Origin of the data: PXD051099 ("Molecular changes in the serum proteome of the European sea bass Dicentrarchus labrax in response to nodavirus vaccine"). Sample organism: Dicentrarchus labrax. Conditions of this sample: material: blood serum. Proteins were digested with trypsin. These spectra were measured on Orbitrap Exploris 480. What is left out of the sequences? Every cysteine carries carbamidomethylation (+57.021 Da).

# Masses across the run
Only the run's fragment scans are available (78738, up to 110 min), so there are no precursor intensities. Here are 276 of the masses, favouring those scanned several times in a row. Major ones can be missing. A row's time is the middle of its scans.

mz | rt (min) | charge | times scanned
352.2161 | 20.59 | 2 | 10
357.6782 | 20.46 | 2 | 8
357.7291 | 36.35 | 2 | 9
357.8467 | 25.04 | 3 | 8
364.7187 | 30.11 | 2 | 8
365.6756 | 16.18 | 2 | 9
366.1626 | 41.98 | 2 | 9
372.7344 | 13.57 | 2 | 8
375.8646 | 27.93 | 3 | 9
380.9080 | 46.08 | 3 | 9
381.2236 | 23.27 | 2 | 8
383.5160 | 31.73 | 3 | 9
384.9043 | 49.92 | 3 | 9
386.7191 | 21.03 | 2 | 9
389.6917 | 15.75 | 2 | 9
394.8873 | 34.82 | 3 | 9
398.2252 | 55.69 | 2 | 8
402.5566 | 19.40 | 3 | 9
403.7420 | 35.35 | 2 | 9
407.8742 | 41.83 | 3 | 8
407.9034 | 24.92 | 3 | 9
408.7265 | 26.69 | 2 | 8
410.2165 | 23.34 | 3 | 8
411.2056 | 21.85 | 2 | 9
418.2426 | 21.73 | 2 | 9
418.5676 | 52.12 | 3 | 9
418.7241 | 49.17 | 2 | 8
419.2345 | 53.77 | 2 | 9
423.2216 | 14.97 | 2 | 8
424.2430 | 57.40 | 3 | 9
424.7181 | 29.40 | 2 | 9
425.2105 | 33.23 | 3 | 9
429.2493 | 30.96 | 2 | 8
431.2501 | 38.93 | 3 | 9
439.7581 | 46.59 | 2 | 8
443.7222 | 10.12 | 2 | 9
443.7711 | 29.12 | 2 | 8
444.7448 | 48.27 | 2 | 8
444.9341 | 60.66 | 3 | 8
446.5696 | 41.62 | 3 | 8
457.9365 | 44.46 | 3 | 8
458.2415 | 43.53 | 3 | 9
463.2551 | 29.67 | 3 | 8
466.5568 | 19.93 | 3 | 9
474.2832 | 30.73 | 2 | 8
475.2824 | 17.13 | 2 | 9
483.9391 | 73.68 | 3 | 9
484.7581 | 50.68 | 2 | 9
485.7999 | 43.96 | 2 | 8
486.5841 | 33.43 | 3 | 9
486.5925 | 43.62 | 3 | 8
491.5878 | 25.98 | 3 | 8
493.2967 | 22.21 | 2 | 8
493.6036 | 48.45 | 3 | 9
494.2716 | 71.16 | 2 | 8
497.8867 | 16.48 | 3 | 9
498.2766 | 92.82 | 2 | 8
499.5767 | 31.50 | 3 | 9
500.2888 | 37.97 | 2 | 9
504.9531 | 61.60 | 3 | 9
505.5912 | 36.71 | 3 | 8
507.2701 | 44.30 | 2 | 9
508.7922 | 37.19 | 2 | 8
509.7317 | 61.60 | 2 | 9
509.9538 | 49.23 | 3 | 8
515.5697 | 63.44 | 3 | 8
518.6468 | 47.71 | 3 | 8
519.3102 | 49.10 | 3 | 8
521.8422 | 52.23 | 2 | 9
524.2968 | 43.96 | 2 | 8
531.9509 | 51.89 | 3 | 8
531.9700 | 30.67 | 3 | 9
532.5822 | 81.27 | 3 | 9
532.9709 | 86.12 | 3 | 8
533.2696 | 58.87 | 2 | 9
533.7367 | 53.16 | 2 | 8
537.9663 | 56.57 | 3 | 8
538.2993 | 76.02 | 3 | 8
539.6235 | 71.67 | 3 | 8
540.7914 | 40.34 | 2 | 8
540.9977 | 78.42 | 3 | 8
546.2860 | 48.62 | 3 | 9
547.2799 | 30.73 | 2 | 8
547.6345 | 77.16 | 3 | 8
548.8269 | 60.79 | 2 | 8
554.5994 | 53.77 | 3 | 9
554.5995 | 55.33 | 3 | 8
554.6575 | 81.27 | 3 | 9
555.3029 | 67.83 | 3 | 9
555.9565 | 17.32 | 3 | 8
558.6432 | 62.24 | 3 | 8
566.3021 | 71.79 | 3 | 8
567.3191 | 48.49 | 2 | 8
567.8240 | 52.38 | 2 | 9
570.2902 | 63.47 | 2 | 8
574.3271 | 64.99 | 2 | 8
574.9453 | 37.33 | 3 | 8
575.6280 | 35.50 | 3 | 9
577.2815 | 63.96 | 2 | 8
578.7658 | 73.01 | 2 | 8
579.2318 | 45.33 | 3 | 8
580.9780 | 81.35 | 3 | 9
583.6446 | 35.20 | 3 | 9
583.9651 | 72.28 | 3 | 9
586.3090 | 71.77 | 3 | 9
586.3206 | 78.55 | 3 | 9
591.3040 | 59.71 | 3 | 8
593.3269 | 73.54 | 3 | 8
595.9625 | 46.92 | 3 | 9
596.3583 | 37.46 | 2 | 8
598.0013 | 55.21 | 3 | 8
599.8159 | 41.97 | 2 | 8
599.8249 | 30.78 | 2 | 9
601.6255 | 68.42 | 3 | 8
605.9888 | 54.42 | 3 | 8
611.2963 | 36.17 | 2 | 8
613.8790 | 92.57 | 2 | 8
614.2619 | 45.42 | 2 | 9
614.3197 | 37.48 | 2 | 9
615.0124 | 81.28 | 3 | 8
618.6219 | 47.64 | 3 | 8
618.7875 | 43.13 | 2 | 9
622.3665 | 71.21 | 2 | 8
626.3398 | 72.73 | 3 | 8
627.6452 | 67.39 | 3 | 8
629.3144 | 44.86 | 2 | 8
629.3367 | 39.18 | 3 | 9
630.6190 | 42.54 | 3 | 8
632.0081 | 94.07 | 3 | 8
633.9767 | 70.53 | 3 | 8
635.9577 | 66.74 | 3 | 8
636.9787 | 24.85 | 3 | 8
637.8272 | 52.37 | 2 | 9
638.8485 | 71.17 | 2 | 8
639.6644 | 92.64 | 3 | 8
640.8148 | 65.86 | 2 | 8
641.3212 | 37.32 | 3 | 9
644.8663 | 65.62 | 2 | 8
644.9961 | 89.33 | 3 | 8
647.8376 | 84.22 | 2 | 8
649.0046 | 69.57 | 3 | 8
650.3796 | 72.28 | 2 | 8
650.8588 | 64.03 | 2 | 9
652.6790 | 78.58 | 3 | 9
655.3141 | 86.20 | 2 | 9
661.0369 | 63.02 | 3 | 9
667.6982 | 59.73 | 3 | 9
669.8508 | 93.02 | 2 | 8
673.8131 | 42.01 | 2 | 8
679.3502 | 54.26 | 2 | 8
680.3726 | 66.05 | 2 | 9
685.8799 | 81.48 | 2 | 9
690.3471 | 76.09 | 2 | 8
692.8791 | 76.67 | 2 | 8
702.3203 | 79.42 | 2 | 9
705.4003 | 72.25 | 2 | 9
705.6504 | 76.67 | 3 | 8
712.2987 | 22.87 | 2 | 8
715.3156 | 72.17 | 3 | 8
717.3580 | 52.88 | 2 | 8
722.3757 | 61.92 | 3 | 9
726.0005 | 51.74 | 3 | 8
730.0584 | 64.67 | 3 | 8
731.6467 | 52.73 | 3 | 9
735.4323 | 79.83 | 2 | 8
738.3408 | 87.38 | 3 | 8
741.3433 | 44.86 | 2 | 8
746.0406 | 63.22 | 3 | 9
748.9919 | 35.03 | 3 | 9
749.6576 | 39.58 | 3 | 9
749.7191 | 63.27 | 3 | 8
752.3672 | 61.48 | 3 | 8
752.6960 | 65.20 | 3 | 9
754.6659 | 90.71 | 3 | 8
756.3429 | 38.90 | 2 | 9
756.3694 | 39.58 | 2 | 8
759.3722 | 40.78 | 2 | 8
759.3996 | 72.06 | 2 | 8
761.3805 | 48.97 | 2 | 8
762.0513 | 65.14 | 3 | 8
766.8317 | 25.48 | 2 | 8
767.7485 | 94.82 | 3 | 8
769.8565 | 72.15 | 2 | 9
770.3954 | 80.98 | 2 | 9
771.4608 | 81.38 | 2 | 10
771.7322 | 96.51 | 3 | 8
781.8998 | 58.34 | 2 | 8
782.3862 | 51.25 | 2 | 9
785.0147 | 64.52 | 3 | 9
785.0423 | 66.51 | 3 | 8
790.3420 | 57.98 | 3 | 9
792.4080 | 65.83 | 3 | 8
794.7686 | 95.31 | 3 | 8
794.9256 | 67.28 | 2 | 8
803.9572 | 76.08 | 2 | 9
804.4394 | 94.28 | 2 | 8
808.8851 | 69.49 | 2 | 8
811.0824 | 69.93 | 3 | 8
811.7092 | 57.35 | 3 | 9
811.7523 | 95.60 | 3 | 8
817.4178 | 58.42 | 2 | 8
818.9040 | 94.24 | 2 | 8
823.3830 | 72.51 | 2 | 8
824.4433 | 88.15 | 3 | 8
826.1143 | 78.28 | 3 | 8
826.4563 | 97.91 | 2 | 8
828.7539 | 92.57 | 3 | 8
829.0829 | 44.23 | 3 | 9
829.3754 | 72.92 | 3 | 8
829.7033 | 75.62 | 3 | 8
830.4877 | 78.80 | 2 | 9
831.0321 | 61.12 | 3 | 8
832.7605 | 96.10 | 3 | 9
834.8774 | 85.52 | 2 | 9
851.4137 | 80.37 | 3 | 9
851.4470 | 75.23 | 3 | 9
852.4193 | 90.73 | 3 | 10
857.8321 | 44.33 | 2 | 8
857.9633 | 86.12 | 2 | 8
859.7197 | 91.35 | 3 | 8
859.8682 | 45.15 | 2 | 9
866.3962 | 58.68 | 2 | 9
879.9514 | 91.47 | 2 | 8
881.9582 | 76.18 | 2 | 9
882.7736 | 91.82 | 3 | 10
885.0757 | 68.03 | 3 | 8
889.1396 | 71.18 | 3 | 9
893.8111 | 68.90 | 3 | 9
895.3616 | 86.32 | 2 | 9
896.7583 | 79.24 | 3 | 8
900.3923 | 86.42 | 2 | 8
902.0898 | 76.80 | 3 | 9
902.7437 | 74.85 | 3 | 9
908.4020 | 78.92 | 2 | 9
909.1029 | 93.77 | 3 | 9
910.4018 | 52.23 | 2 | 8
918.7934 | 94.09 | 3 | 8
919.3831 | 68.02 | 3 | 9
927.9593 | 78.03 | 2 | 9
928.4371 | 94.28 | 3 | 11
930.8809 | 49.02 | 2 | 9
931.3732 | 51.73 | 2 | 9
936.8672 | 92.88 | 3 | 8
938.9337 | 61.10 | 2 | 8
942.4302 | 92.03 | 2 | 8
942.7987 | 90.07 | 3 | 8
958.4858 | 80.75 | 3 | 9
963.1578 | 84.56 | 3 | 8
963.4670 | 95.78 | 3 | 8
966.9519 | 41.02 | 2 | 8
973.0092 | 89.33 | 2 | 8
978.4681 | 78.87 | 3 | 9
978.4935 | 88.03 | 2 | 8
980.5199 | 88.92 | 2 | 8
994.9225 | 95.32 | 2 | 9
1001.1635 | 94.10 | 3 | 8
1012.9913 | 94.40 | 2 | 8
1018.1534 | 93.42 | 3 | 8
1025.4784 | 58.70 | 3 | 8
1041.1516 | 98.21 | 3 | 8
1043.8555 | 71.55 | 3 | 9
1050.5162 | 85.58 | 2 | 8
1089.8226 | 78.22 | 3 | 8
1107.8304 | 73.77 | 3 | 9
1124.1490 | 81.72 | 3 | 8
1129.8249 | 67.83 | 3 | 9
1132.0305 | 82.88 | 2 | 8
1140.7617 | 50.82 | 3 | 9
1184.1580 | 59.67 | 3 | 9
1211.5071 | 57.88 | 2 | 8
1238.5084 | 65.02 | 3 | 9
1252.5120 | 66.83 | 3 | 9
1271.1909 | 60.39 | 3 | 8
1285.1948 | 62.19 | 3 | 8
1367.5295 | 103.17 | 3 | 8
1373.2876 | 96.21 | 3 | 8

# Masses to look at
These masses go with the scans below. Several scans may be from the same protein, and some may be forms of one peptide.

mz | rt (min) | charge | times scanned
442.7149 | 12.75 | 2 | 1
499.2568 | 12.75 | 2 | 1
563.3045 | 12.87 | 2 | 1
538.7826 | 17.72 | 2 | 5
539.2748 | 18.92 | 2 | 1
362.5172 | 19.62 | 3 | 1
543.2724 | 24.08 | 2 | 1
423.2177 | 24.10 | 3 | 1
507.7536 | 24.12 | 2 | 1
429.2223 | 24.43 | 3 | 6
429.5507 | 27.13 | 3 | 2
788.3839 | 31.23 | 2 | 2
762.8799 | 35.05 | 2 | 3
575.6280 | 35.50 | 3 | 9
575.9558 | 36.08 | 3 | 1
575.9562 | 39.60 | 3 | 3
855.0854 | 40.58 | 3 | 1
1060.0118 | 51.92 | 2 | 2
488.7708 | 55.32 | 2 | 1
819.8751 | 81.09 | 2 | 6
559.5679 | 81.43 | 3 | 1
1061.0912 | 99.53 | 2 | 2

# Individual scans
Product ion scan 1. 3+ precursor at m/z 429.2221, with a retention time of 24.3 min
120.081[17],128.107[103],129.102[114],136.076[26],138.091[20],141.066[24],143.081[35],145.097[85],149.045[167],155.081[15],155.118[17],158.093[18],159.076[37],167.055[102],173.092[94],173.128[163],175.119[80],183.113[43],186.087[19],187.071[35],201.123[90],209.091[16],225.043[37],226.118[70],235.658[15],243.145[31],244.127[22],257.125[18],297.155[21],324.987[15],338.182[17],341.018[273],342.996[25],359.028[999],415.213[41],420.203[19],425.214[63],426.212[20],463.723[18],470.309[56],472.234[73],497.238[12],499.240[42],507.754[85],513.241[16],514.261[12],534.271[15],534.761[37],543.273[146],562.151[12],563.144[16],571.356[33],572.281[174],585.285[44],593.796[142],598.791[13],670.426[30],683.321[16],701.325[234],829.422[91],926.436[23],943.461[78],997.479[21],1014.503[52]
Fragment matches:
| m/z | ion |
|---|---|
| 175.119 | y1 |
| 338.182 | y2 |
| 425.214 | y3 |
| 572.281 | y4 |
| 701.325 | y5 |
| 829.422 | y6 |
| 415.213 | y6++ |
| 943.461 | y7 |
| 472.234 | y7++ |
| 1014.503 | y8 |
| 507.754 | y8++ |
| 543.273 | y9++ |
| 593.796 | y10++ |
| 201.123 | b2 |
| 158.093 | y1-NH3 |
| 683.321 | y5-H2O |
| 926.436 | y7-NH3 |
| 463.723 | y7-NH3++ |
| 997.479 | y8-NH3 |
| 499.240 | y8-NH3++ |
| 534.271 | y9-H2O++ |
| 534.761 | y9-NH3++ |
| 585.285 | y10-NH3++ |
| 183.113 | b2-H2O |
| 173.128 | a2 |
| 143.081 | int. AA |
| 145.097 | int. TA-CO |
| 155.081 | int. TA-H2O |
| 173.092 | int. TA |
| 186.087 | int. AN |
| 226.118 | int. TAA-H2O |
| 243.145 | int. NK |
| 244.127 | int. TAA |
| 257.125 | int. AAN |
| 120.081 | immonium F |
| 136.076 | immonium Y |
Proposed peptides: {"VTAANKEFSYR": "almost certain, 99%"}
From: Thyroxine-binding globulin (LOC127375470, A0A8P4KNY5)

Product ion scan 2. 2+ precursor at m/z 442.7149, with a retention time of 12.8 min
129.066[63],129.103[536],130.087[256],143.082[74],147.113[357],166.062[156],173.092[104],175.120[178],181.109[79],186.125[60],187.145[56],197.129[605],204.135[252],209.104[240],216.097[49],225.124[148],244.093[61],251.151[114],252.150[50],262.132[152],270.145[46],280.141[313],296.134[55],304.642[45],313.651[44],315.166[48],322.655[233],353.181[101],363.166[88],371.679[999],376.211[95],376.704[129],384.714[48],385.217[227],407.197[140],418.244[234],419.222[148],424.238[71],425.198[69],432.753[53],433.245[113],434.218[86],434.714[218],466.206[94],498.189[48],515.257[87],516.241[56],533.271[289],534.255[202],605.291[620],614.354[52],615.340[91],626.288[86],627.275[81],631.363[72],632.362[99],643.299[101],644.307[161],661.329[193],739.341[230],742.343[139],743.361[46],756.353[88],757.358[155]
Fragment matches:
| m/z | ion |
|---|---|
| 147.113 | y1 |
| 204.135 | y2 |
| 419.222 | y4 |
| 534.255 | y5 |
| 605.291 | y6 |
| 742.343 | y7 |
| 371.679 | y7++ |
| 407.197 | y8++ |
| 143.082 | b2 |
| 280.141 | b3 |
| 466.206 | b5 |
| 129.103 | y1-H2O |
| 130.087 | y1-NH3 |
| 186.125 | y2-H2O |
| 315.166 | y3-NH3 |
| 516.241 | y5-H2O |
| 363.166 | y7-NH3++ |
| 262.132 | b3-H2O |
Proposed peptides: {"AAHADSQGK": "almost certain, 99%"}
From: Thyroxine-binding globulin (LOC127375470, A0A8P4KNY5)

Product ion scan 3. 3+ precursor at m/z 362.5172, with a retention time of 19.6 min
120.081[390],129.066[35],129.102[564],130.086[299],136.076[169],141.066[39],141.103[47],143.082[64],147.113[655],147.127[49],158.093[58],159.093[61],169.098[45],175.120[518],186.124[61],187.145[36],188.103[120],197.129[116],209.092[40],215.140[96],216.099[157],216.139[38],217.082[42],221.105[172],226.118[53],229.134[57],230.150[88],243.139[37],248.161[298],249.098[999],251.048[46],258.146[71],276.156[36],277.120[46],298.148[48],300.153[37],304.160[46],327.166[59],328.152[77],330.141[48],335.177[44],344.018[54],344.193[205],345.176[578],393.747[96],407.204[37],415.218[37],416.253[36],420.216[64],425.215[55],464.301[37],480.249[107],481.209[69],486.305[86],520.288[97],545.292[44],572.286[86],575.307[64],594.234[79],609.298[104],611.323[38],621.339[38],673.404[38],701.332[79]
Against scan 1, this peptide measures about 200.11 Da lighter. Recurring here: that scan's y1, y3, y4, y5 and y6++.
Fragment matches:
| m/z | ion |
|---|---|
| 175.120 | y1 |
| 425.215 | y3 |
| 572.286 | y4 |
| 701.332 | y5 |
| 415.218 | y6++ |
| 143.082 | b2 |
| 158.093 | y1-NH3 |
| 407.204 | y3-H2O |
| 229.134 | a3 |
| 120.081 | immonium F |
| 136.076 | immonium Y |
Proposed peptides: {"AANKEFSYR": "highly likely, 90%"}
From: Thyroxine-binding globulin (LOC127375470, A0A8P4KNY5)

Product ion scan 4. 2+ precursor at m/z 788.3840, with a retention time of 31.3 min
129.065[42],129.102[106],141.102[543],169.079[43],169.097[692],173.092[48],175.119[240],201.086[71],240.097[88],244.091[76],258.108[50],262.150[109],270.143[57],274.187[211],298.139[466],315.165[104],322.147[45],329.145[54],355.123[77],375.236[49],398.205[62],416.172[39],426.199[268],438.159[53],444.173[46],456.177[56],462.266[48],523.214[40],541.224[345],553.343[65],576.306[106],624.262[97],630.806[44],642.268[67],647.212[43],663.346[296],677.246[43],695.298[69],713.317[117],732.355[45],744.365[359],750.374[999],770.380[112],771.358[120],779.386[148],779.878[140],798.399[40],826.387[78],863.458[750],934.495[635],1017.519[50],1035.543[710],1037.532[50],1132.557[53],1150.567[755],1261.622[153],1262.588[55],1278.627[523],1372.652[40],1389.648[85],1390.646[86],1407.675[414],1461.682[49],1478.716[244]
Fragment matches:
| m/z | ion |
|---|---|
| 175.119 | y1 |
| 262.150 | y2 |
| 375.236 | y3 |
| 462.266 | y4 |
| 576.306 | y5 |
| 663.346 | y6 |
| 750.374 | y7 |
| 863.458 | y8 |
| 934.495 | y9 |
| 1035.543 | y10 |
| 1150.567 | y11 |
| 1278.627 | y12 |
| 1407.675 | y13 |
| 1478.716 | y14 |
| 169.097 | b2 |
| 298.139 | b3 |
| 426.199 | b4 |
| 541.224 | b5 |
| 642.268 | b6 |
| 713.317 | b7 |
| 826.387 | b8 |
| 732.355 | y7-H2O |
| 1132.557 | y11-H2O |
| 630.806 | y12-H2O++ |
| 1389.648 | y13-H2O |
| 1390.646 | y13-NH3 |
| 1461.682 | y14-NH3 |
| 523.214 | b5-H2O |
| 624.262 | b6-H2O |
| 695.298 | b7-H2O |
| 141.102 | a2 |
| 270.143 | a3 |
| 398.205 | a4 |
| 798.399 | a8 |
| 779.386 | precursor-H2O++ |
| 779.878 | precursor-NH3++ |
| 173.092 | int. TA |
| 201.086 | int. AE |
| 240.097 | int. EQ-H2O |
| 244.091 | int. QD |
| 258.108 | int. EQ |
| 315.165 | int. NSI |
| 329.145 | int. AEQ |
| 444.173 | int. AEQD |
Proposed peptides: {"PAEQDTALSSNSISR": "almost certain, 99%"}
From: Thyroxine-binding globulin (LOC127375470, A0A8P4KNY5)

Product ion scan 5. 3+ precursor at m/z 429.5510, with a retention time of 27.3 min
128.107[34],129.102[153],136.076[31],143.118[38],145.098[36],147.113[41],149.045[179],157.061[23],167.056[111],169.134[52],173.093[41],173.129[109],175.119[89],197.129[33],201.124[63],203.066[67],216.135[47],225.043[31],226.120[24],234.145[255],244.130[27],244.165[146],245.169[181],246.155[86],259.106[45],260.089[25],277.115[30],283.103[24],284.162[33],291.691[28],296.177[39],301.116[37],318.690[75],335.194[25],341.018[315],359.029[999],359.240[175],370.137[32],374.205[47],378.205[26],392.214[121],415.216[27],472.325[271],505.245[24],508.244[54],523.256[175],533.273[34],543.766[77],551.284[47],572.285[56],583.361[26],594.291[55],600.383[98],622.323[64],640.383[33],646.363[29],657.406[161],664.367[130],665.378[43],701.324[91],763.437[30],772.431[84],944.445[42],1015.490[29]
Compared with scan 1, this peptide measures about 0.99 Da heavier. Shared peaks include that scan's b2, y1, y4, y5 and y6++. Moved by the same mass, divided by the ion's charge: scan 1's y7 to 944.445, y8 to 1015.490, y8++ to 508.244, y9++ to 543.766, y10++ to 594.291.
Fragment matches:
| m/z | ion |
|---|---|
| 175.119 | y1 |
| 572.285 | y4 |
| 701.324 | y5 |
| 415.216 | y6++ |
| 944.445 | y7 |
| 1015.490 | y8 |
| 508.244 | y8++ |
| 543.766 | y9++ |
| 594.291 | y10++ |
| 201.124 | b2 |
| 173.129 | a2 |
| 244.165 | a3 |
| 136.076 | immonium Y |
Proposed peptides: {"VTAAN[+0.9840]KEFSYR": "almost certain, 98%"}
From: Thyroxine-binding globulin (LOC127375470, A0A8P4KNY5)

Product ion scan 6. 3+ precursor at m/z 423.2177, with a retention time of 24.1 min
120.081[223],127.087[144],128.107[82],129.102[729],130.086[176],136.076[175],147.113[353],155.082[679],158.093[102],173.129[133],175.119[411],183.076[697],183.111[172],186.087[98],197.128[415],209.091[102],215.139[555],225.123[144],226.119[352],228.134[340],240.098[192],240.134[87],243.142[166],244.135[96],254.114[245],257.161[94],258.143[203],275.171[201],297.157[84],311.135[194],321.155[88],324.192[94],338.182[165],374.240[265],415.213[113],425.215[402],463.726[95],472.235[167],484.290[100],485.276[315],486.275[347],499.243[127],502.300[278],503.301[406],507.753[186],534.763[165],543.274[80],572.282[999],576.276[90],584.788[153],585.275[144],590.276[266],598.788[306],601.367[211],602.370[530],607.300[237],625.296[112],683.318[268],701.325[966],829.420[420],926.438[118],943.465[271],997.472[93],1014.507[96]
Compared with scan 1, the neutral mass is about 18.01 Da lighter. The peaks in common include that scan's y5, y6, y6++, y7, y7++, y8, y8++ and y9++. Shifted by that mass, divided by the ion's charge: scan 1's b2 to 183.111, y10++ to 584.788.
Fragment matches:
| m/z | ion |
|---|---|
| 175.119 | y1 |
| 338.182 | y2 |
| 425.215 | y3 |
| 572.282 | y4 |
| 701.325 | y5 |
| 829.420 | y6 |
| 415.213 | y6++ |
| 943.465 | y7 |
| 472.235 | y7++ |
| 1014.507 | y8 |
| 507.753 | y8++ |
| 543.274 | y9++ |
| 584.788 | y10++ |
| 183.111 | b2 |
| 158.093 | y1-NH3 |
| 321.155 | y2-NH3 |
| 683.318 | y5-H2O |
| 926.438 | y7-NH3 |
| 463.726 | y7-NH3++ |
| 997.472 | y8-NH3 |
| 499.243 | y8-NH3++ |
| 534.763 | y9-NH3++ |
| 576.276 | y10-NH3++ |
| 226.119 | int. T[-18.0106]AA |
| 120.081 | immonium F |
| 136.076 | immonium Y |
Proposed peptides: {"VT[-18.0106]AANKEFSYR": "highly likely, 90%"}
From: Thyroxine-binding globulin (LOC127375470, A0A8P4KNY5)

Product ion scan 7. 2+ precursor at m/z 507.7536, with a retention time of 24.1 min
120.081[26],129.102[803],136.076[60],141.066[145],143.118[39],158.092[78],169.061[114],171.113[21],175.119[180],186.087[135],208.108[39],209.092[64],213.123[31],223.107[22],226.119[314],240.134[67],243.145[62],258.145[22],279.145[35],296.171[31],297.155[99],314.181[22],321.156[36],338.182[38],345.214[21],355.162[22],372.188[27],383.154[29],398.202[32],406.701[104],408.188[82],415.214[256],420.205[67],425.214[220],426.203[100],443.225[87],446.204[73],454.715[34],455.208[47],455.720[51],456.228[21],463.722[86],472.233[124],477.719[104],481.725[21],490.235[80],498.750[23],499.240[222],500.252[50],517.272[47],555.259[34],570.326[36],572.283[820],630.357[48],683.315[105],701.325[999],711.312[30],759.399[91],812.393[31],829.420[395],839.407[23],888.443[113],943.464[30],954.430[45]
Relative to scan 3, the neutral mass is about 71.04 Da lighter. The peaks in common include scan 3's y1, y3, y4, y5 and y6++.
Fragment matches:
| m/z | ion |
|---|---|
| 175.119 | y1 |
| 338.182 | y2 |
| 425.214 | y3 |
| 572.283 | y4 |
| 701.325 | y5 |
| 829.420 | y6 |
| 415.214 | y6++ |
| 943.464 | y7 |
| 472.233 | y7++ |
| 186.087 | b2 |
| 314.181 | b3 |
| 443.225 | b4 |
| 321.156 | y2-NH3 |
| 408.188 | y3-NH3 |
| 555.259 | y4-NH3 |
| 683.315 | y5-H2O |
| 812.393 | y6-NH3 |
| 406.701 | y6-NH3++ |
| 463.722 | y7-NH3++ |
| 169.061 | b2-NH3 |
| 296.171 | b3-H2O |
| 297.155 | b3-NH3 |
| 426.203 | b4-NH3 |
| 158.092 | a2 |
| 498.750 | precursor-H2O++ |
| 499.240 | precursor-NH3++ |
| 240.134 | int. KE-H2O |
| 243.145 | int. NK |
| 258.145 | int. KE |
| 372.188 | int. NKE |
| 120.081 | immonium F |
| 136.076 | immonium Y |
Proposed peptides: {"ANKEFSYR": "almost certain, 99%"}
From: Thyroxine-binding globulin (LOC127375470, A0A8P4KNY5)

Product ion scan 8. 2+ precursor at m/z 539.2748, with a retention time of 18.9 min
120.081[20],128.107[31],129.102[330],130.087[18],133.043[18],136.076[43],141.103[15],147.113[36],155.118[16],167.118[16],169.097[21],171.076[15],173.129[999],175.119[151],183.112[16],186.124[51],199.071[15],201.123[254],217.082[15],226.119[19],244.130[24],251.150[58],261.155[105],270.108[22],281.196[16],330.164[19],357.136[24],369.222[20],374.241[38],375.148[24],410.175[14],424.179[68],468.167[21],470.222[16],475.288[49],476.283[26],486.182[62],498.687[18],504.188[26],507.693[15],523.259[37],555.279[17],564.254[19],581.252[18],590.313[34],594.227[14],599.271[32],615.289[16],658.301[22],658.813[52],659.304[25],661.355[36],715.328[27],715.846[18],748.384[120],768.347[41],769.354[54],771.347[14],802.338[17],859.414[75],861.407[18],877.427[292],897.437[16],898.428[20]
Fragment matches:
| m/z | ion |
|---|---|
| 147.113 | y1 |
| 261.155 | y2 |
| 374.241 | y3 |
| 475.288 | y4 |
| 590.313 | y5 |
| 661.355 | y6 |
| 748.384 | y7 |
| 877.427 | y8 |
| 201.123 | b2 |
| 330.164 | b3 |
| 129.102 | y1-H2O |
| 130.087 | y1-NH3 |
| 244.130 | y2-NH3 |
| 859.414 | y8-H2O |
| 183.112 | b2-H2O |
| 470.222 | b5-H2O |
| 173.129 | a2 |
| 199.071 | int. ES-H2O |
| 217.082 | int. ES |
| 375.148 | int. SAN[+0.9840]T |
Proposed peptides: {"TVESAN[+0.9840]TINK": "almost certain, 99%"}
From: Thyroxine-binding globulin (LOC127375470, A0A8P4KNY5)

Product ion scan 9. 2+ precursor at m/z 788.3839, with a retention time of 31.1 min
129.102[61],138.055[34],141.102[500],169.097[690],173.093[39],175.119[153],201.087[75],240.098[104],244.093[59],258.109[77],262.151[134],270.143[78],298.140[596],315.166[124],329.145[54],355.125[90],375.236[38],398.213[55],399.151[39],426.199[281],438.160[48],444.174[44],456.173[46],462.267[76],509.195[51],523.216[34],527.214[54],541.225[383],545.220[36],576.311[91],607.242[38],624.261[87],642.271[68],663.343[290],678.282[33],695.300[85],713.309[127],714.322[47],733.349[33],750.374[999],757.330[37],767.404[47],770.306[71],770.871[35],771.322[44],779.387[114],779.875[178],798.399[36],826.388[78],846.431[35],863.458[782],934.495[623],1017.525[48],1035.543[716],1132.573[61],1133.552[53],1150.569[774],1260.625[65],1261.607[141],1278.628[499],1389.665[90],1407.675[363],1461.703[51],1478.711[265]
Same precursor as scan 4 and at about the same time. The peaks in common include that scan's y7, y8, y9, y10, y11, y12, y13 and y14.
Fragment matches:
| m/z | ion |
|---|---|
| 175.119 | y1 |
| 262.151 | y2 |
| 375.236 | y3 |
| 462.267 | y4 |
| 576.311 | y5 |
| 663.343 | y6 |
| 750.374 | y7 |
| 863.458 | y8 |
| 934.495 | y9 |
| 1035.543 | y10 |
| 1150.569 | y11 |
| 1278.628 | y12 |
| 1407.675 | y13 |
| 1478.711 | y14 |
| 169.097 | b2 |
| 298.140 | b3 |
| 426.199 | b4 |
| 541.225 | b5 |
| 642.271 | b6 |
| 713.309 | b7 |
| 826.388 | b8 |
| 733.349 | y7-NH3 |
| 846.431 | y8-NH3 |
| 1017.525 | y10-H2O |
| 1133.552 | y11-NH3 |
| 1260.625 | y12-H2O |
| 1261.607 | y12-NH3 |
| 1389.665 | y13-H2O |
| 523.216 | b5-H2O |
| 624.261 | b6-H2O |
| 695.300 | b7-H2O |
| 141.102 | a2 |
| 270.143 | a3 |
| 798.399 | a8 |
| 779.875 | precursor-NH3++ |
| 173.093 | int. TA |
| 201.087 | int. AE |
| 240.098 | int. EQ-H2O |
| 244.093 | int. QD |
| 258.109 | int. EQ |
| 315.166 | int. NSI |
| 329.145 | int. AEQ |
| 444.174 | int. AEQD |
Proposed peptides: {"PAEQDTALSSNSISR": "almost certain, 99%"}
From: Thyroxine-binding globulin (LOC127375470, A0A8P4KNY5)

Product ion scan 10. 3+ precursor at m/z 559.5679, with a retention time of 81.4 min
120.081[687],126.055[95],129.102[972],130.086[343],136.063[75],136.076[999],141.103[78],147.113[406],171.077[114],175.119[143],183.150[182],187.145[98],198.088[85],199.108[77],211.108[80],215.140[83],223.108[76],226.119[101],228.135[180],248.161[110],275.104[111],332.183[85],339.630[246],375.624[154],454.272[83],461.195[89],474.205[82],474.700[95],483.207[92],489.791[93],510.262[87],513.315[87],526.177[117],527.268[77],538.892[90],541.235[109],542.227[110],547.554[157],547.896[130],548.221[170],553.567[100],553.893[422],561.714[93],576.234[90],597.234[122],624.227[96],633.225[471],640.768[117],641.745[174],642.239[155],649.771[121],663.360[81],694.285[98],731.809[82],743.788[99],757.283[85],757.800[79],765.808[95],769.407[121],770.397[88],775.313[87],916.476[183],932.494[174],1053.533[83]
Fragment matches:
| m/z | ion |
|---|---|
| 147.113 | y1 |
| 248.161 | y2 |
| 576.234 | y10++ |
| 649.771 | y11++ |
| 129.102 | y1-H2O |
| 130.086 | y1-NH3 |
| 640.768 | y11-H2O++ |
| 765.808 | y13-H2O++ |
| 198.088 | b2-H2O |
| 553.567 | precursor-H2O+++ |
| 553.893 | precursor-NH3+++ |
| 120.081 | immonium F |
| 136.076 | immonium Y |
Proposed peptides: {"QSYFADGFNVDFTK with a calcium ion in place of two protons (+37.947 Da); the site is not settled": "about even, 40%", "something else": "about even, 60%"}
From: Thyroxine-binding globulin (LOC127375470, A0A8P4KNY5), if the peptide is right

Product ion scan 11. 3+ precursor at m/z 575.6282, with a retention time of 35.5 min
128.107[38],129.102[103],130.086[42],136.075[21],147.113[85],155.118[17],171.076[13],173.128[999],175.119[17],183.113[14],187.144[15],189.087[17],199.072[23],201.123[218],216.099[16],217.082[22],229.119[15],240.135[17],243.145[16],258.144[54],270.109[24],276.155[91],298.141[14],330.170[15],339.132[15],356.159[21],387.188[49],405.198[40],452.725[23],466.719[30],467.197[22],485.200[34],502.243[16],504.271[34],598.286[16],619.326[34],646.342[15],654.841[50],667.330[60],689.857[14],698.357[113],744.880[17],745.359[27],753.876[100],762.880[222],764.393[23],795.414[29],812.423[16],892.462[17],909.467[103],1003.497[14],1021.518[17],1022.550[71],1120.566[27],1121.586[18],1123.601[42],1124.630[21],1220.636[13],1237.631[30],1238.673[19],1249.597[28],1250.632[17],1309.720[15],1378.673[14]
Compared with scan 8, the neutral mass is about 647.33 Da heavier. Recurring here: scan 8's b2, b3 and y1. Moved by the same mass: that scan's y5 to 1237.631 (y10 here).
Fragment matches:
| m/z | ion |
|---|---|
| 147.113 | y1 |
| 276.155 | y2 |
| 405.198 | y3 |
| 504.271 | y4 |
| 667.330 | y5 |
| 909.467 | y7 |
| 1022.550 | y8 |
| 1123.601 | y9 |
| 1237.631 | y10 |
| 619.326 | y10++ |
| 654.841 | y11++ |
| 698.357 | y12++ |
| 762.880 | y13++ |
| 201.123 | b2 |
| 330.170 | b3 |
| 129.102 | y1-H2O |
| 130.086 | y1-NH3 |
| 258.144 | y2-H2O |
| 387.188 | y3-H2O |
| 1378.673 | y12-NH3 |
| 753.876 | y13-H2O++ |
| 183.113 | b2-H2O |
| 173.128 | a2 |
| 189.087 | int. ES-CO |
| 199.072 | int. ES-H2O |
| 216.099 | int. NT |
| 217.082 | int. ES |
| 229.119 | int. VE |
| 243.145 | int. NK |
| 136.075 | immonium Y |
Proposed peptides: {"TVESANTINKYVEEK": "almost certain, 99%"}
From: Thyroxine-binding globulin (LOC127375470, A0A8P4KNY5)

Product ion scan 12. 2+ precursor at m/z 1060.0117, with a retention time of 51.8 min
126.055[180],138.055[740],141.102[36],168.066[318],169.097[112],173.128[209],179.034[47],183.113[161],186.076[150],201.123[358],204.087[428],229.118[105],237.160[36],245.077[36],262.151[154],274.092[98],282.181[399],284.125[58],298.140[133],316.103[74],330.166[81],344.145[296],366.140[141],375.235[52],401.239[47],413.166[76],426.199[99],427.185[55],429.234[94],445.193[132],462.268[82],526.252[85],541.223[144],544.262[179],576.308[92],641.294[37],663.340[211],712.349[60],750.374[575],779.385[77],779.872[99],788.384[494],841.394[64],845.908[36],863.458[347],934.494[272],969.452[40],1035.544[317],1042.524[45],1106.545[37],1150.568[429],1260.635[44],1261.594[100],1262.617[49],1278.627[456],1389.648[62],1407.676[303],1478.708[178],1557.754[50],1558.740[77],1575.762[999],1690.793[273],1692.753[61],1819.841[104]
Compared with scan 4, the neutral mass is about 543.26 Da heavier. Shared peaks include scan 4's y7, y8, y9, y10, y11, y12, y13 and y14. Shifted by that mass: scan 4's b2 to 712.349 (b7 here), b3 to 841.394 (b8 here), b4 to 969.452 (b9 here).
Fragment matches:
| m/z | ion |
|---|---|
| 262.151 | y2 |
| 375.235 | y3 |
| 462.268 | y4 |
| 576.308 | y5 |
| 663.340 | y6 |
| 750.374 | y7 |
| 863.458 | y8 |
| 934.494 | y9 |
| 1035.544 | y10 |
| 1150.568 | y11 |
| 1278.627 | y12 |
| 1407.676 | y13 |
| 1478.708 | y14 |
| 1575.762 | y15 |
| 788.384 | y15++ |
| 1690.793 | y16 |
| 1819.841 | y17 |
| 201.123 | b2 |
| 429.234 | b4 |
| 544.262 | b5 |
| 712.349 | b7 |
| 841.394 | b8 |
| 969.452 | b9 |
| 1261.594 | y12-NH3 |
| 1389.648 | y13-H2O |
| 1557.754 | y15-H2O |
| 1558.740 | y15-NH3 |
| 779.385 | y15-H2O++ |
| 779.872 | y15-NH3++ |
| 183.113 | b2-H2O |
| 282.181 | b3-H2O |
| 526.252 | b5-H2O |
| 173.128 | a2 |
| 401.239 | a4 |
| 141.102 | int. PA-CO |
| 169.097 | int. PA |
| 229.118 | int. VE |
| 245.077 | int. ED |
| 284.125 | int. DPA |
| 298.140 | int. PAE |
| 330.166 | int. TVE |
| 344.145 | int. VED |
| 413.166 | int. EDPA |
| 426.199 | int. PAEQ |
| 445.193 | int. TVED |
| 541.223 | int. PAEQD |
Proposed peptides: {"VTVEDPAEQDTALSSNSISR": "almost certain, 99%"}
From: Thyroxine-binding globulin (LOC127375470, A0A8P4KNY5)

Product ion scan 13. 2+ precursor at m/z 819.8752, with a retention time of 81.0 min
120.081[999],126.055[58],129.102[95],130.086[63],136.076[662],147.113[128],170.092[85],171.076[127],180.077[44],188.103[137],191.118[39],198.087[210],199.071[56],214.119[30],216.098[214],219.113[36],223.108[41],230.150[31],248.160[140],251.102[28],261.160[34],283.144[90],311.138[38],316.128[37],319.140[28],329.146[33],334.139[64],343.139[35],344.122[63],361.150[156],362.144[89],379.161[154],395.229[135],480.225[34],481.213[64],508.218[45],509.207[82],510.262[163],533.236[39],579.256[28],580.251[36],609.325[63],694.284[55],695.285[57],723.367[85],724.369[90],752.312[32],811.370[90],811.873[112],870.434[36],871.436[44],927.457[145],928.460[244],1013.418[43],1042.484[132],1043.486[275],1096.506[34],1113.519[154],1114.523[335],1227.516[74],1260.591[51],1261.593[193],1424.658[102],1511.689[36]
Fragment matches:
| m/z | ion |
|---|---|
| 147.113 | y1 |
| 248.160 | y2 |
| 395.229 | y3 |
| 609.325 | y5 |
| 723.367 | y6 |
| 870.434 | y7 |
| 927.457 | y8 |
| 1042.484 | y9 |
| 1113.519 | y10 |
| 1260.591 | y11 |
| 216.098 | b2 |
| 379.161 | b3 |
| 129.102 | y1-H2O |
| 130.086 | y1-NH3 |
| 230.150 | y2-H2O |
| 198.087 | b2-H2O |
| 199.071 | b2-NH3 |
| 361.150 | b3-H2O |
| 508.218 | b4-H2O |
| 509.207 | b4-NH3 |
| 579.256 | b5-H2O |
| 694.284 | b6-H2O |
| 188.103 | a2 |
| 191.118 | int. FA-CO |
| 214.119 | int. NV |
| 219.113 | int. FA |
| 223.108 | int. SY-CO |
| 251.102 | int. SY |
| 283.144 | int. YF-CO |
| 311.138 | int. YF |
| 319.140 | int. GFN |
| 329.146 | int. NVD |
| 334.139 | int. FAD |
| 120.081 | immonium F |
| 136.076 | immonium Y |
Proposed peptides: {"QSYFADGFNVDFTK": "almost certain, 99%"}
From: Thyroxine-binding globulin (LOC127375470, A0A8P4KNY5)

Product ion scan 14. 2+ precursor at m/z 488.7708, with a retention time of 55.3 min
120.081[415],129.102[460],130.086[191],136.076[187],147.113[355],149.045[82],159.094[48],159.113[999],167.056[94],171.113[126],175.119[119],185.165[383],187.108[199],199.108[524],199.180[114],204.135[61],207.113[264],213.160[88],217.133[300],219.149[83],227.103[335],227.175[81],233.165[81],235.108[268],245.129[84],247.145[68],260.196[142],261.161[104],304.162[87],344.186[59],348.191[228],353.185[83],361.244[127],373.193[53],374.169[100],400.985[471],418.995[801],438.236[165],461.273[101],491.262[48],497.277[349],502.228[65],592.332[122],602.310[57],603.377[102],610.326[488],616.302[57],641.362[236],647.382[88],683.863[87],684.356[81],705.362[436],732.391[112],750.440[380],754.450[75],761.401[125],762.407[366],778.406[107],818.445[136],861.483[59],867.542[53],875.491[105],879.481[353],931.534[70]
Fragment matches:
| m/z | ion |
|---|---|
| 147.113 | y1 |
| 260.196 | y2 |
| 361.244 | y3 |
| 603.377 | y5 |
| 750.440 | y6 |
| 879.481 | y7 |
| 227.103 | b2 |
| 374.169 | b3 |
| 616.302 | b5 |
| 129.102 | y1-H2O |
| 130.086 | y1-NH3 |
| 861.483 | y7-H2O |
| 199.108 | a2 |
| 120.081 | immonium F |
Proposed peptides: {"PEFLETLK": "almost certain, 99%"}
From: Thyroxine-binding globulin (LOC127375470, A0A8P4KNY5)

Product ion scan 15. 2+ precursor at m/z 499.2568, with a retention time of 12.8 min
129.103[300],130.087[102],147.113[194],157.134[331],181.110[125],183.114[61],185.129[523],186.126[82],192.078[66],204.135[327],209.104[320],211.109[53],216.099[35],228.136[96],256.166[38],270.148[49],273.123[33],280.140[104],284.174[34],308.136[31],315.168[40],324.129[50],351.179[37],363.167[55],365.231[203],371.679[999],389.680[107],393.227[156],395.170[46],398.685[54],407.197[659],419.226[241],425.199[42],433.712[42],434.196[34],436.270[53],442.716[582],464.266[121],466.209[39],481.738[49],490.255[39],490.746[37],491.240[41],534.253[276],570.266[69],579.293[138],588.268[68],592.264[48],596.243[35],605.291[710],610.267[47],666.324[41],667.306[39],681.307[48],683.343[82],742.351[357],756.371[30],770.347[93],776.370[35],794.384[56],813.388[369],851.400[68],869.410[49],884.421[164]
Compared with scan 2, this peptide measures about 113.08 Da heavier. Recurring here: that scan's y1, y2, y4, y5, y6, y7, y7++ and y8++. Moved by the same mass: that scan's b2 to 256.166 (b3 here), b3 to 393.227 (b4 here), b5 to 579.293 (b6 here).
Fragment matches:
| m/z | ion |
|---|---|
| 147.113 | y1 |
| 204.135 | y2 |
| 419.226 | y4 |
| 534.253 | y5 |
| 605.291 | y6 |
| 742.351 | y7 |
| 371.679 | y7++ |
| 813.388 | y8 |
| 407.197 | y8++ |
| 884.421 | y9 |
| 442.716 | y9++ |
| 185.129 | b2 |
| 256.166 | b3 |
| 393.227 | b4 |
| 464.266 | b5 |
| 579.293 | b6 |
| 666.324 | b7 |
| 794.384 | b8 |
| 851.400 | b9 |
| 129.103 | y1-H2O |
| 130.087 | y1-NH3 |
| 186.126 | y2-H2O |
| 315.168 | y3-NH3 |
| 588.268 | y6-NH3 |
| 363.167 | y7-NH3++ |
| 398.685 | y8-NH3++ |
| 433.712 | y9-H2O++ |
| 776.370 | b8-H2O |
| 157.134 | a2 |
| 365.231 | a4 |
| 436.270 | a5 |
| 490.255 | precursor-H2O++ |
| 490.746 | precursor-NH3++ |
| 181.110 | int. AH-CO |
| 209.104 | int. AH |
| 216.099 | int. SQ |
| 273.123 | int. SQG |
| 280.140 | int. AAH |
| 324.129 | int. HAD |
| 351.179 | int. AAHA |
| 395.170 | int. AHAD |
Proposed peptides: {"LAAHADSQGK": "almost certain, 99%"}
From: Thyroxine-binding globulin (LOC127375470, A0A8P4KNY5)

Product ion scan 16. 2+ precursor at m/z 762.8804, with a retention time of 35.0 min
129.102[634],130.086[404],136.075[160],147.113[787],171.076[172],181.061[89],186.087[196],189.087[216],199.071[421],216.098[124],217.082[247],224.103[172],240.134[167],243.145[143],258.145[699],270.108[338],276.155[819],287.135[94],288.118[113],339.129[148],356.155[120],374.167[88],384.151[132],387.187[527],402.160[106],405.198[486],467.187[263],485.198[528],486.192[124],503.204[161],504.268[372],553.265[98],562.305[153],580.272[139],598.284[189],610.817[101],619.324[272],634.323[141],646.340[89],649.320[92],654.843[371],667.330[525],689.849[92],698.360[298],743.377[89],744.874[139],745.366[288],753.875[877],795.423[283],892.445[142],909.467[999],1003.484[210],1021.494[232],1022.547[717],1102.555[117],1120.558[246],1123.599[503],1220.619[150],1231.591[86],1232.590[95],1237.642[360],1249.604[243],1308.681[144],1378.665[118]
Relative to scan 11, this peptide measures about 200.12 Da lighter. Shared peaks include scan 11's y5, y7, y8, y9, y10, y10++, y11++ and y12++.
Fragment matches:
| m/z | ion |
|---|---|
| 147.113 | y1 |
| 276.155 | y2 |
| 405.198 | y3 |
| 504.268 | y4 |
| 667.330 | y5 |
| 795.423 | y6 |
| 909.467 | y7 |
| 1022.547 | y8 |
| 1123.599 | y9 |
| 562.305 | y9++ |
| 1237.642 | y10 |
| 619.324 | y10++ |
| 1308.681 | y11 |
| 654.843 | y11++ |
| 698.360 | y12++ |
| 217.082 | b2 |
| 288.118 | b3 |
| 402.160 | b4 |
| 503.204 | b5 |
| 1021.494 | b9 |
| 1120.558 | b10 |
| 1249.604 | b11 |
| 129.102 | y1-H2O |
| 130.086 | y1-NH3 |
| 258.145 | y2-H2O |
| 387.187 | y3-H2O |
| 649.320 | y5-H2O |
| 892.445 | y7-NH3 |
| 1220.619 | y10-NH3 |
| 610.817 | y10-NH3++ |
| 689.849 | y12-NH3++ |
| 199.071 | b2-H2O |
| 270.108 | b3-H2O |
| 384.151 | b4-H2O |
| 485.198 | b5-H2O |
| 598.284 | b6-H2O |
| 1003.484 | b9-H2O |
| 1102.555 | b10-H2O |
| 1231.591 | b11-H2O |
| 189.087 | a2 |
| 374.167 | a4 |
| 753.875 | precursor-H2O++ |
| 186.087 | int. AN |
| 216.098 | int. NT |
| 243.145 | int. NK |
| 287.135 | int. ANT |
| 136.075 | immonium Y |
| 1232.590 | b11-H2O M+1 |
Proposed peptides: {"ESANTINKYVEEK": "almost certain, 99%"}
From: Thyroxine-binding globulin (LOC127375470, A0A8P4KNY5)

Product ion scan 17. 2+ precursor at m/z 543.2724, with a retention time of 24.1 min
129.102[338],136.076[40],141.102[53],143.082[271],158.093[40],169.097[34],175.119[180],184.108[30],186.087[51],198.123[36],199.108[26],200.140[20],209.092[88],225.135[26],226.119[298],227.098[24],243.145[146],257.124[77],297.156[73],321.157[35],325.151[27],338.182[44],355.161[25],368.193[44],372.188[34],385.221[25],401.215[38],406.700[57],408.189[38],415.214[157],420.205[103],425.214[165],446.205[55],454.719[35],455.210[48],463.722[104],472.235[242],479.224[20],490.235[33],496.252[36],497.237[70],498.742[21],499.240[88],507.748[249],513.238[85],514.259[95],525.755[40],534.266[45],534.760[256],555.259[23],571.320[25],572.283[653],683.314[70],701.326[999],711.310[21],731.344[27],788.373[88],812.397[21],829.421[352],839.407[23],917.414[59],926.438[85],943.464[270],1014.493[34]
The same neutral mass as scan 3, in a different charge state, but 4 min later. Recurring here: that scan's b2, y1, y3, y4, y5 and y6++.
Fragment matches:
| m/z | ion |
|---|---|
| 175.119 | y1 |
| 338.182 | y2 |
| 425.214 | y3 |
| 572.283 | y4 |
| 701.326 | y5 |
| 829.421 | y6 |
| 415.214 | y6++ |
| 943.464 | y7 |
| 472.235 | y7++ |
| 1014.493 | y8 |
| 143.082 | b2 |
| 257.124 | b3 |
| 385.221 | b4 |
| 514.259 | b5 |
| 158.093 | y1-NH3 |
| 321.157 | y2-NH3 |
| 408.189 | y3-NH3 |
| 555.259 | y4-NH3 |
| 683.314 | y5-H2O |
| 812.397 | y6-NH3 |
| 406.700 | y6-NH3++ |
| 926.438 | y7-NH3 |
| 463.722 | y7-NH3++ |
| 499.240 | y8-NH3++ |
| 368.193 | b4-NH3 |
| 184.108 | b4-H2O++ |
| 496.252 | b5-H2O |
| 497.237 | b5-NH3 |
| 534.266 | precursor-H2O++ |
| 534.760 | precursor-NH3++ |
| 186.087 | int. AN |
| 243.145 | int. NK |
| 372.188 | int. NKE |
| 136.076 | immonium Y |
Proposed peptides: {"AANKEFSYR": "almost certain, 99%"}
From: Thyroxine-binding globulin (LOC127375470, A0A8P4KNY5)

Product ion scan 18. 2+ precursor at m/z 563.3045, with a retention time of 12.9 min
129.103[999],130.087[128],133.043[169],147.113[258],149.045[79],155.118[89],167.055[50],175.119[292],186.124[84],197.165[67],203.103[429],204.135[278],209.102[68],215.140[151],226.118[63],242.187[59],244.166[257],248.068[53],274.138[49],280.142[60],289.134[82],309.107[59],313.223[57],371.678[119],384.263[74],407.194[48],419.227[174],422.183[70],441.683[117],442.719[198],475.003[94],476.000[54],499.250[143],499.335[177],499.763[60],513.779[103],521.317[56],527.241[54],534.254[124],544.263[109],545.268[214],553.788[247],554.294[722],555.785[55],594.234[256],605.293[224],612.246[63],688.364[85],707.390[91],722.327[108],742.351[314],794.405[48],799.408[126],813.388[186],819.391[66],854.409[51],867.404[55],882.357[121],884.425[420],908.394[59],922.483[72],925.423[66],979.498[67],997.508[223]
Against scan 15, this peptide measures about 128.10 Da heavier. Shared peaks include scan 15's y5, y6, y7, y7++, y8, y8++, y9 and y9++. Moved by the same mass: that scan's b2 to 313.223 (b3 here), b3 to 384.263 (b4 here), b4 to 521.317 (b5 here), b6 to 707.390 (b7 here), b7 to 794.405 (b8 here).
Fragment matches:
| m/z | ion |
|---|---|
| 147.113 | y1 |
| 204.135 | y2 |
| 419.227 | y4 |
| 534.254 | y5 |
| 605.293 | y6 |
| 742.351 | y7 |
| 371.678 | y7++ |
| 813.388 | y8 |
| 407.194 | y8++ |
| 884.425 | y9 |
| 442.719 | y9++ |
| 997.508 | y10 |
| 499.250 | y10++ |
| 242.187 | b2 |
| 313.223 | b3 |
| 384.263 | b4 |
| 521.317 | b5 |
| 707.390 | b7 |
| 794.405 | b8 |
| 922.483 | b9 |
| 979.498 | b10 |
| 129.103 | y1-H2O |
| 130.087 | y1-NH3 |
| 186.124 | y2-H2O |
| 867.404 | y9-NH3 |
| 554.294 | precursor-H2O++ |
| 209.102 | int. AH |
| 280.142 | int. AAH |
Proposed peptides: {"KLAAHADSQGK": "almost certain, 99%"}
From: Thyroxine-binding globulin (LOC127375470, A0A8P4KNY5)

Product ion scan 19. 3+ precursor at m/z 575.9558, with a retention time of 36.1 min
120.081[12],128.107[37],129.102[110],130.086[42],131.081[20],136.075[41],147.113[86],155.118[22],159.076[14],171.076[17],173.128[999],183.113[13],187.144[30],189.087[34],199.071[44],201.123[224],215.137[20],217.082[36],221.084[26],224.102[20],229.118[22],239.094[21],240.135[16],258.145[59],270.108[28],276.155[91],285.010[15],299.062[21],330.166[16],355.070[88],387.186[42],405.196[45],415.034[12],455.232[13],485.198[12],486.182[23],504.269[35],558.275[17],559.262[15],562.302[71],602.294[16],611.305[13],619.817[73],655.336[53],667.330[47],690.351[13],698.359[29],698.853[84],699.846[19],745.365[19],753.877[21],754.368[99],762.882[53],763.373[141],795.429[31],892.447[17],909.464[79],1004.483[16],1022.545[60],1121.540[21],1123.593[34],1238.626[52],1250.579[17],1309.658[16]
Relative to scan 11, the neutral mass is about 0.98 Da heavier. The peaks in common include that scan's y1, y2, y3, y4, y5, y7, y8 and y9. Moved by the same mass, divided by the ion's charge: that scan's y10 to 1238.626, y10++ to 619.817, y11++ to 655.336, y12++ to 698.853, y13++ to 763.373.
Fragment matches:
| m/z | ion |
|---|---|
| 147.113 | y1 |
| 276.155 | y2 |
| 405.196 | y3 |
| 504.269 | y4 |
| 667.330 | y5 |
| 795.429 | y6 |
| 909.464 | y7 |
| 455.232 | y7++ |
| 1022.545 | y8 |
| 1123.593 | y9 |
| 562.302 | y9++ |
| 1238.626 | y10 |
| 619.817 | y10++ |
| 1309.658 | y11 |
| 655.336 | y11++ |
| 698.853 | y12++ |
| 763.373 | y13++ |
| 201.123 | b2 |
| 330.166 | b3 |
| 129.102 | y1-H2O |
| 130.086 | y1-NH3 |
| 258.145 | y2-H2O |
| 387.186 | y3-H2O |
| 892.447 | y7-NH3 |
| 611.305 | y10-NH3++ |
| 754.368 | y13-H2O++ |
| 183.113 | b2-H2O |
| 173.128 | a2 |
| 131.081 | int. SA-CO |
| 159.076 | int. SA |
| 187.144 | int. TI-CO |
| 189.087 | int. ES-CO |
| 199.071 | int. ES-H2O |
| 215.137 | int. TI |
| 217.082 | int. ES |
| 229.118 | int. VE |
| 136.075 | immonium Y |
Proposed peptides: {"TVESAN[+0.9840]TINKYVEEK": "almost certain, 99%"}
From: Thyroxine-binding globulin (LOC127375470, A0A8P4KNY5)

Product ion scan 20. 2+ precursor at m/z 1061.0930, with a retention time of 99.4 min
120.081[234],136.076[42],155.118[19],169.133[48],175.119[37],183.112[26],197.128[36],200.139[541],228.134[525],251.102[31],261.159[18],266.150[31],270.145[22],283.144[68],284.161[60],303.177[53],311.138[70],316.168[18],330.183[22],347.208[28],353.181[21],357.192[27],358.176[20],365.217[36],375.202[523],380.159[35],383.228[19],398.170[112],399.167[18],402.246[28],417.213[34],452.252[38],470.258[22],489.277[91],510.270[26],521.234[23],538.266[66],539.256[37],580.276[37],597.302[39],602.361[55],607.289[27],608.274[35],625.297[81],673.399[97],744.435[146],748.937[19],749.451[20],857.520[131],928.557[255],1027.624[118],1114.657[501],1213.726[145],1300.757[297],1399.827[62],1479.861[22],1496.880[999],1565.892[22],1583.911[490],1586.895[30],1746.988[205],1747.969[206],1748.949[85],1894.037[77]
Fragment matches:
| m/z | ion |
|---|---|
| 175.119 | y1 |
| 303.177 | y3 |
| 402.246 | y4 |
| 489.277 | y5 |
| 602.361 | y6 |
| 673.399 | y7 |
| 744.435 | y8 |
| 857.520 | y9 |
| 928.557 | y10 |
| 1027.624 | y11 |
| 1114.657 | y12 |
| 1213.726 | y13 |
| 1300.757 | y14 |
| 1399.827 | y15 |
| 1496.880 | y16 |
| 748.937 | y16++ |
| 1583.911 | y17 |
| 1746.988 | y18 |
| 1894.037 | y19 |
| 228.134 | b2 |
| 375.202 | b3 |
| 538.266 | b4 |
| 625.297 | b5 |
| 1479.861 | y16-NH3 |
| 1565.892 | y17-H2O |
| 357.192 | b3-H2O |
| 358.176 | b3-NH3 |
| 521.234 | b4-NH3 |
| 607.289 | b5-H2O |
| 608.274 | b5-NH3 |
| 200.139 | a2 |
| 347.208 | a3 |
| 510.270 | a4 |
| 597.302 | a5 |
| 169.133 | int. PV-CO |
| 197.128 | int. PV |
| 251.102 | int. YS |
| 261.159 | int. IF |
| 266.150 | int. SPV-H2O |
| 283.144 | int. FY-CO |
| 284.161 | int. SPV |
| 311.138 | int. FY |
| 380.159 | int. FYS-H2O |
| 383.228 | int. PVSV |
| 398.170 | int. FYS |
| 470.258 | int. PVSVS |
| 120.081 | immonium F |
| 136.076 | immonium Y |
Proposed peptides: {"NIFYSPVSVSVALAALSVGAR": "almost certain, 99%"}
From: Thyroxine-binding globulin (LOC127375470, A0A8P4KNY5)

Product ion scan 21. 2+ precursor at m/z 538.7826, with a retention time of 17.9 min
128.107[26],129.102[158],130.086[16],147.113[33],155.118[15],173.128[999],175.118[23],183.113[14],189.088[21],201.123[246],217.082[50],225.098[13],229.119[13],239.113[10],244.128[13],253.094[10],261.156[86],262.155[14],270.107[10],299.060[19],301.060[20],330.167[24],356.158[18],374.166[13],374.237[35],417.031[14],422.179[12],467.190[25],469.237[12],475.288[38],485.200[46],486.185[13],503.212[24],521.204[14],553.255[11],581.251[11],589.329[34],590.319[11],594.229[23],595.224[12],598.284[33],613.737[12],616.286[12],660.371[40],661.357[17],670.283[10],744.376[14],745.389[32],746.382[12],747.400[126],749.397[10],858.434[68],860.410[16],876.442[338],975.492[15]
Against scan 8, the neutral mass is about 0.98 Da lighter. The peaks in common include scan 8's b2, b3, y1, y2, y3 and y4. Moved by the same mass: that scan's y5 to 589.329, y6 to 660.371, y7 to 747.400, y8 to 876.442.
Fragment matches:
| m/z | ion |
|---|---|
| 147.113 | y1 |
| 261.156 | y2 |
| 374.237 | y3 |
| 475.288 | y4 |
| 589.329 | y5 |
| 660.371 | y6 |
| 747.400 | y7 |
| 876.442 | y8 |
| 201.123 | b2 |
| 330.167 | b3 |
| 129.102 | y1-H2O |
| 130.086 | y1-NH3 |
| 244.128 | y2-NH3 |
| 858.434 | y8-H2O |
| 183.113 | b2-H2O |
| 173.128 | a2 |
| 189.088 | int. ES-CO |
| 217.082 | int. ES |
| 229.119 | int. VE |
| 374.166 | int. SANT |
Proposed peptides: {"TVESANTINK": "almost certain, 99%"}
From: Thyroxine-binding globulin (LOC127375470, A0A8P4KNY5)

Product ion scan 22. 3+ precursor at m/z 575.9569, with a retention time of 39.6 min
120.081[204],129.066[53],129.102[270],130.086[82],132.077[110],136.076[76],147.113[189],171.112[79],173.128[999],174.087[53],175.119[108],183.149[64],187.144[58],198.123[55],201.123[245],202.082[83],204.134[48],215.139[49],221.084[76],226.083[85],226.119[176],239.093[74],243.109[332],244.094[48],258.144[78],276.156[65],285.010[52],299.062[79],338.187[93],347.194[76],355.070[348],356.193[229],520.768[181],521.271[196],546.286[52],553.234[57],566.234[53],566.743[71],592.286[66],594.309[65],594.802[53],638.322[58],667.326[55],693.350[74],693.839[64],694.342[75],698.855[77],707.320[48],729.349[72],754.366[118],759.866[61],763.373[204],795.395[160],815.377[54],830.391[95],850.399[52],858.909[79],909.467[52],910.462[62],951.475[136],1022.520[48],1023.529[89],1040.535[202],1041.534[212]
Same precursor as scan 19, but 4 min later. A modification may sit on another residue here, which would move the fragments between the two sites. The peaks in common include scan 19's b2, y1, y2, y5, y12++ and y13++.
Fragment matches:
| m/z | ion |
|---|---|
| 147.113 | y1 |
| 276.156 | y2 |
| 667.326 | y5 |
| 910.462 | y7 |
| 1023.529 | y8 |
| 698.855 | y12++ |
| 763.373 | y13++ |
| 201.123 | b2 |
| 129.102 | y1-H2O |
| 130.086 | y1-NH3 |
| 258.144 | y2-H2O |
| 754.366 | y13-H2O++ |
| 1041.534 | b10-H2O |
| 521.271 | b10-H2O++ |
| 173.128 | a2 |
| 136.076 | immonium Y |
Proposed peptides: {"TVESANTIN[+0.9840]KYVEEK": "about even, 60%", "TVESAN[+0.9840]TINKYVEEK": "less likely, 35%"}
Too few site-determining ions to place the modification firmly.
From: Thyroxine-binding globulin (LOC127375470, A0A8P4KNY5)

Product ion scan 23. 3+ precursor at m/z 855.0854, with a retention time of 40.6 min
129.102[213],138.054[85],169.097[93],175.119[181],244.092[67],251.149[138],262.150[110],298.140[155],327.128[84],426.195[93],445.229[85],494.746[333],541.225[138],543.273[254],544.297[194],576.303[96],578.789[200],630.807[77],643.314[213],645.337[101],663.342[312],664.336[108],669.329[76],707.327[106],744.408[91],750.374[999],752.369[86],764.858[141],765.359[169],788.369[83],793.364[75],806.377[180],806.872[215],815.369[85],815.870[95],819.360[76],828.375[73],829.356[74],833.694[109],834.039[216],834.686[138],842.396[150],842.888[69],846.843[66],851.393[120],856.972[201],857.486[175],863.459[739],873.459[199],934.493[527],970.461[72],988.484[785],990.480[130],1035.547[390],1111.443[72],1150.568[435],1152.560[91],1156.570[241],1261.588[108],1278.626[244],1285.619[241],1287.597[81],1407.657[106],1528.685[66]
Against scan 12, the neutral mass is about 444.23 Da heavier. Shared peaks include that scan's y7, y8, y9, y10, y11, y12, y13 and y15++. Shifted by that mass: that scan's b2 to 645.337 (b6 here), b4 to 873.459 (b8 here), b5 to 988.484 (b9 here), b7 to 1156.570 (b11 here), b8 to 1285.619 (b12 here).
Fragment matches:
| m/z | ion |
|---|---|
| 175.119 | y1 |
| 262.150 | y2 |
| 576.303 | y5 |
| 663.342 | y6 |
| 750.374 | y7 |
| 863.459 | y8 |
| 934.493 | y9 |
| 1035.547 | y10 |
| 1150.568 | y11 |
| 1278.626 | y12 |
| 1407.657 | y13 |
| 788.369 | y15++ |
| 251.149 | b2 |
| 445.229 | b4 |
| 544.297 | b5 |
| 645.337 | b6 |
| 744.408 | b7 |
| 873.459 | b8 |
| 988.484 | b9 |
| 494.746 | b9++ |
| 543.273 | b10++ |
| 1156.570 | b11 |
| 578.789 | b11++ |
| 1285.619 | b12 |
| 643.314 | b12++ |
| 1528.685 | b14 |
| 764.858 | b14++ |
| 815.369 | b15++ |
| 1261.588 | y12-NH3 |
| 630.807 | y12-H2O++ |
| 970.461 | b9-H2O |
| 806.377 | b15-H2O++ |
| 806.872 | b15-NH3++ |
| 842.396 | b16-NH3++ |
| 169.097 | int. PA |
| 244.092 | int. QD |
| 298.140 | int. PAE |
| 426.195 | int. PAEQ |
| 541.225 | int. PAEQD |
| 765.359 | b14++ M+1 |
| 815.870 | b15++ M+1 |
Proposed peptides: {"HIGHVTVEDPAEQDTALSSNSISR": "almost certain, 99%"}
From: Thyroxine-binding globulin (LOC127375470, A0A8P4KNY5)

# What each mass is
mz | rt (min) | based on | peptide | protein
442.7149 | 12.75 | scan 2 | AAHADSQGK | Thyroxine-binding globulin (A0A8P4KNY5)
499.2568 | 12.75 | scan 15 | LAAHADSQGK | Thyroxine-binding globulin (A0A8P4KNY5)
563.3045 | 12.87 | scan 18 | KLAAHADSQGK | Thyroxine-binding globulin (A0A8P4KNY5)
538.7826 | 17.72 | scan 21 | TVESANTINK | Thyroxine-binding globulin (A0A8P4KNY5)
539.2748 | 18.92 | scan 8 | TVESAN[+0.9840]TINK | Thyroxine-binding globulin (A0A8P4KNY5)
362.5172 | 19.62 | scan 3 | AANKEFSYR | Thyroxine-binding globulin (A0A8P4KNY5)
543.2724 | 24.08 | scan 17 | AANKEFSYR | Thyroxine-binding globulin (A0A8P4KNY5)
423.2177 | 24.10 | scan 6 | VT[-18.0106]AANKEFSYR | Thyroxine-binding globulin (A0A8P4KNY5)
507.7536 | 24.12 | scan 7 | ANKEFSYR | Thyroxine-binding globulin (A0A8P4KNY5)
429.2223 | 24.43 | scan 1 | VTAANKEFSYR | Thyroxine-binding globulin (A0A8P4KNY5)
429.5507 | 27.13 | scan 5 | VTAAN[+0.9840]KEFSYR | Thyroxine-binding globulin (A0A8P4KNY5)
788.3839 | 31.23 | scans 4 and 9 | PAEQDTALSSNSISR | Thyroxine-binding globulin (A0A8P4KNY5)
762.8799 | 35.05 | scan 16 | ESANTINKYVEEK | Thyroxine-binding globulin (A0A8P4KNY5)
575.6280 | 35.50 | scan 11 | TVESANTINKYVEEK | Thyroxine-binding globulin (A0A8P4KNY5)
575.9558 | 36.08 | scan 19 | TVESAN[+0.9840]TINKYVEEK | Thyroxine-binding globulin (A0A8P4KNY5)
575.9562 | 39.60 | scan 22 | TVESANTIN[+0.9840]KYVEEK (site uncertain) | Thyroxine-binding globulin (A0A8P4KNY5)
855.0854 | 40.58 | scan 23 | HIGHVTVEDPAEQDTALSSNSISR | Thyroxine-binding globulin (A0A8P4KNY5)
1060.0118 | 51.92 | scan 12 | VTVEDPAEQDTALSSNSISR | Thyroxine-binding globulin (A0A8P4KNY5)
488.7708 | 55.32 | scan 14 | PEFLETLK | Thyroxine-binding globulin (A0A8P4KNY5)
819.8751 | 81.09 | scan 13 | QSYFADGFNVDFTK | Thyroxine-binding globulin (A0A8P4KNY5)
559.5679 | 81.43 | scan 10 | QSYFADGFNVDFTK with a calcium ion in place of two protons (+37.947 Da) (unlocalised) (only a guess) | Thyroxine-binding globulin (A0A8P4KNY5), if the peptide is right
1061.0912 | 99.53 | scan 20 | NIFYSPVSVSVALAALSVGAR | Thyroxine-binding globulin (A0A8P4KNY5)

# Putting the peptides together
- Scans 1, 2, 3, 4, 5, 6, 7, 8, 9, 11, 12, 13, 14, 15, 16, 17, 18, 19, 20, 21, 22 and 23: 15 peptides of Thyroxine-binding globulin (LOC127375470, A0A8P4KNY5). These scans cover residues 23-57, 61-92 and 150-186 of its 415 residues. Scan 10 may belong here too.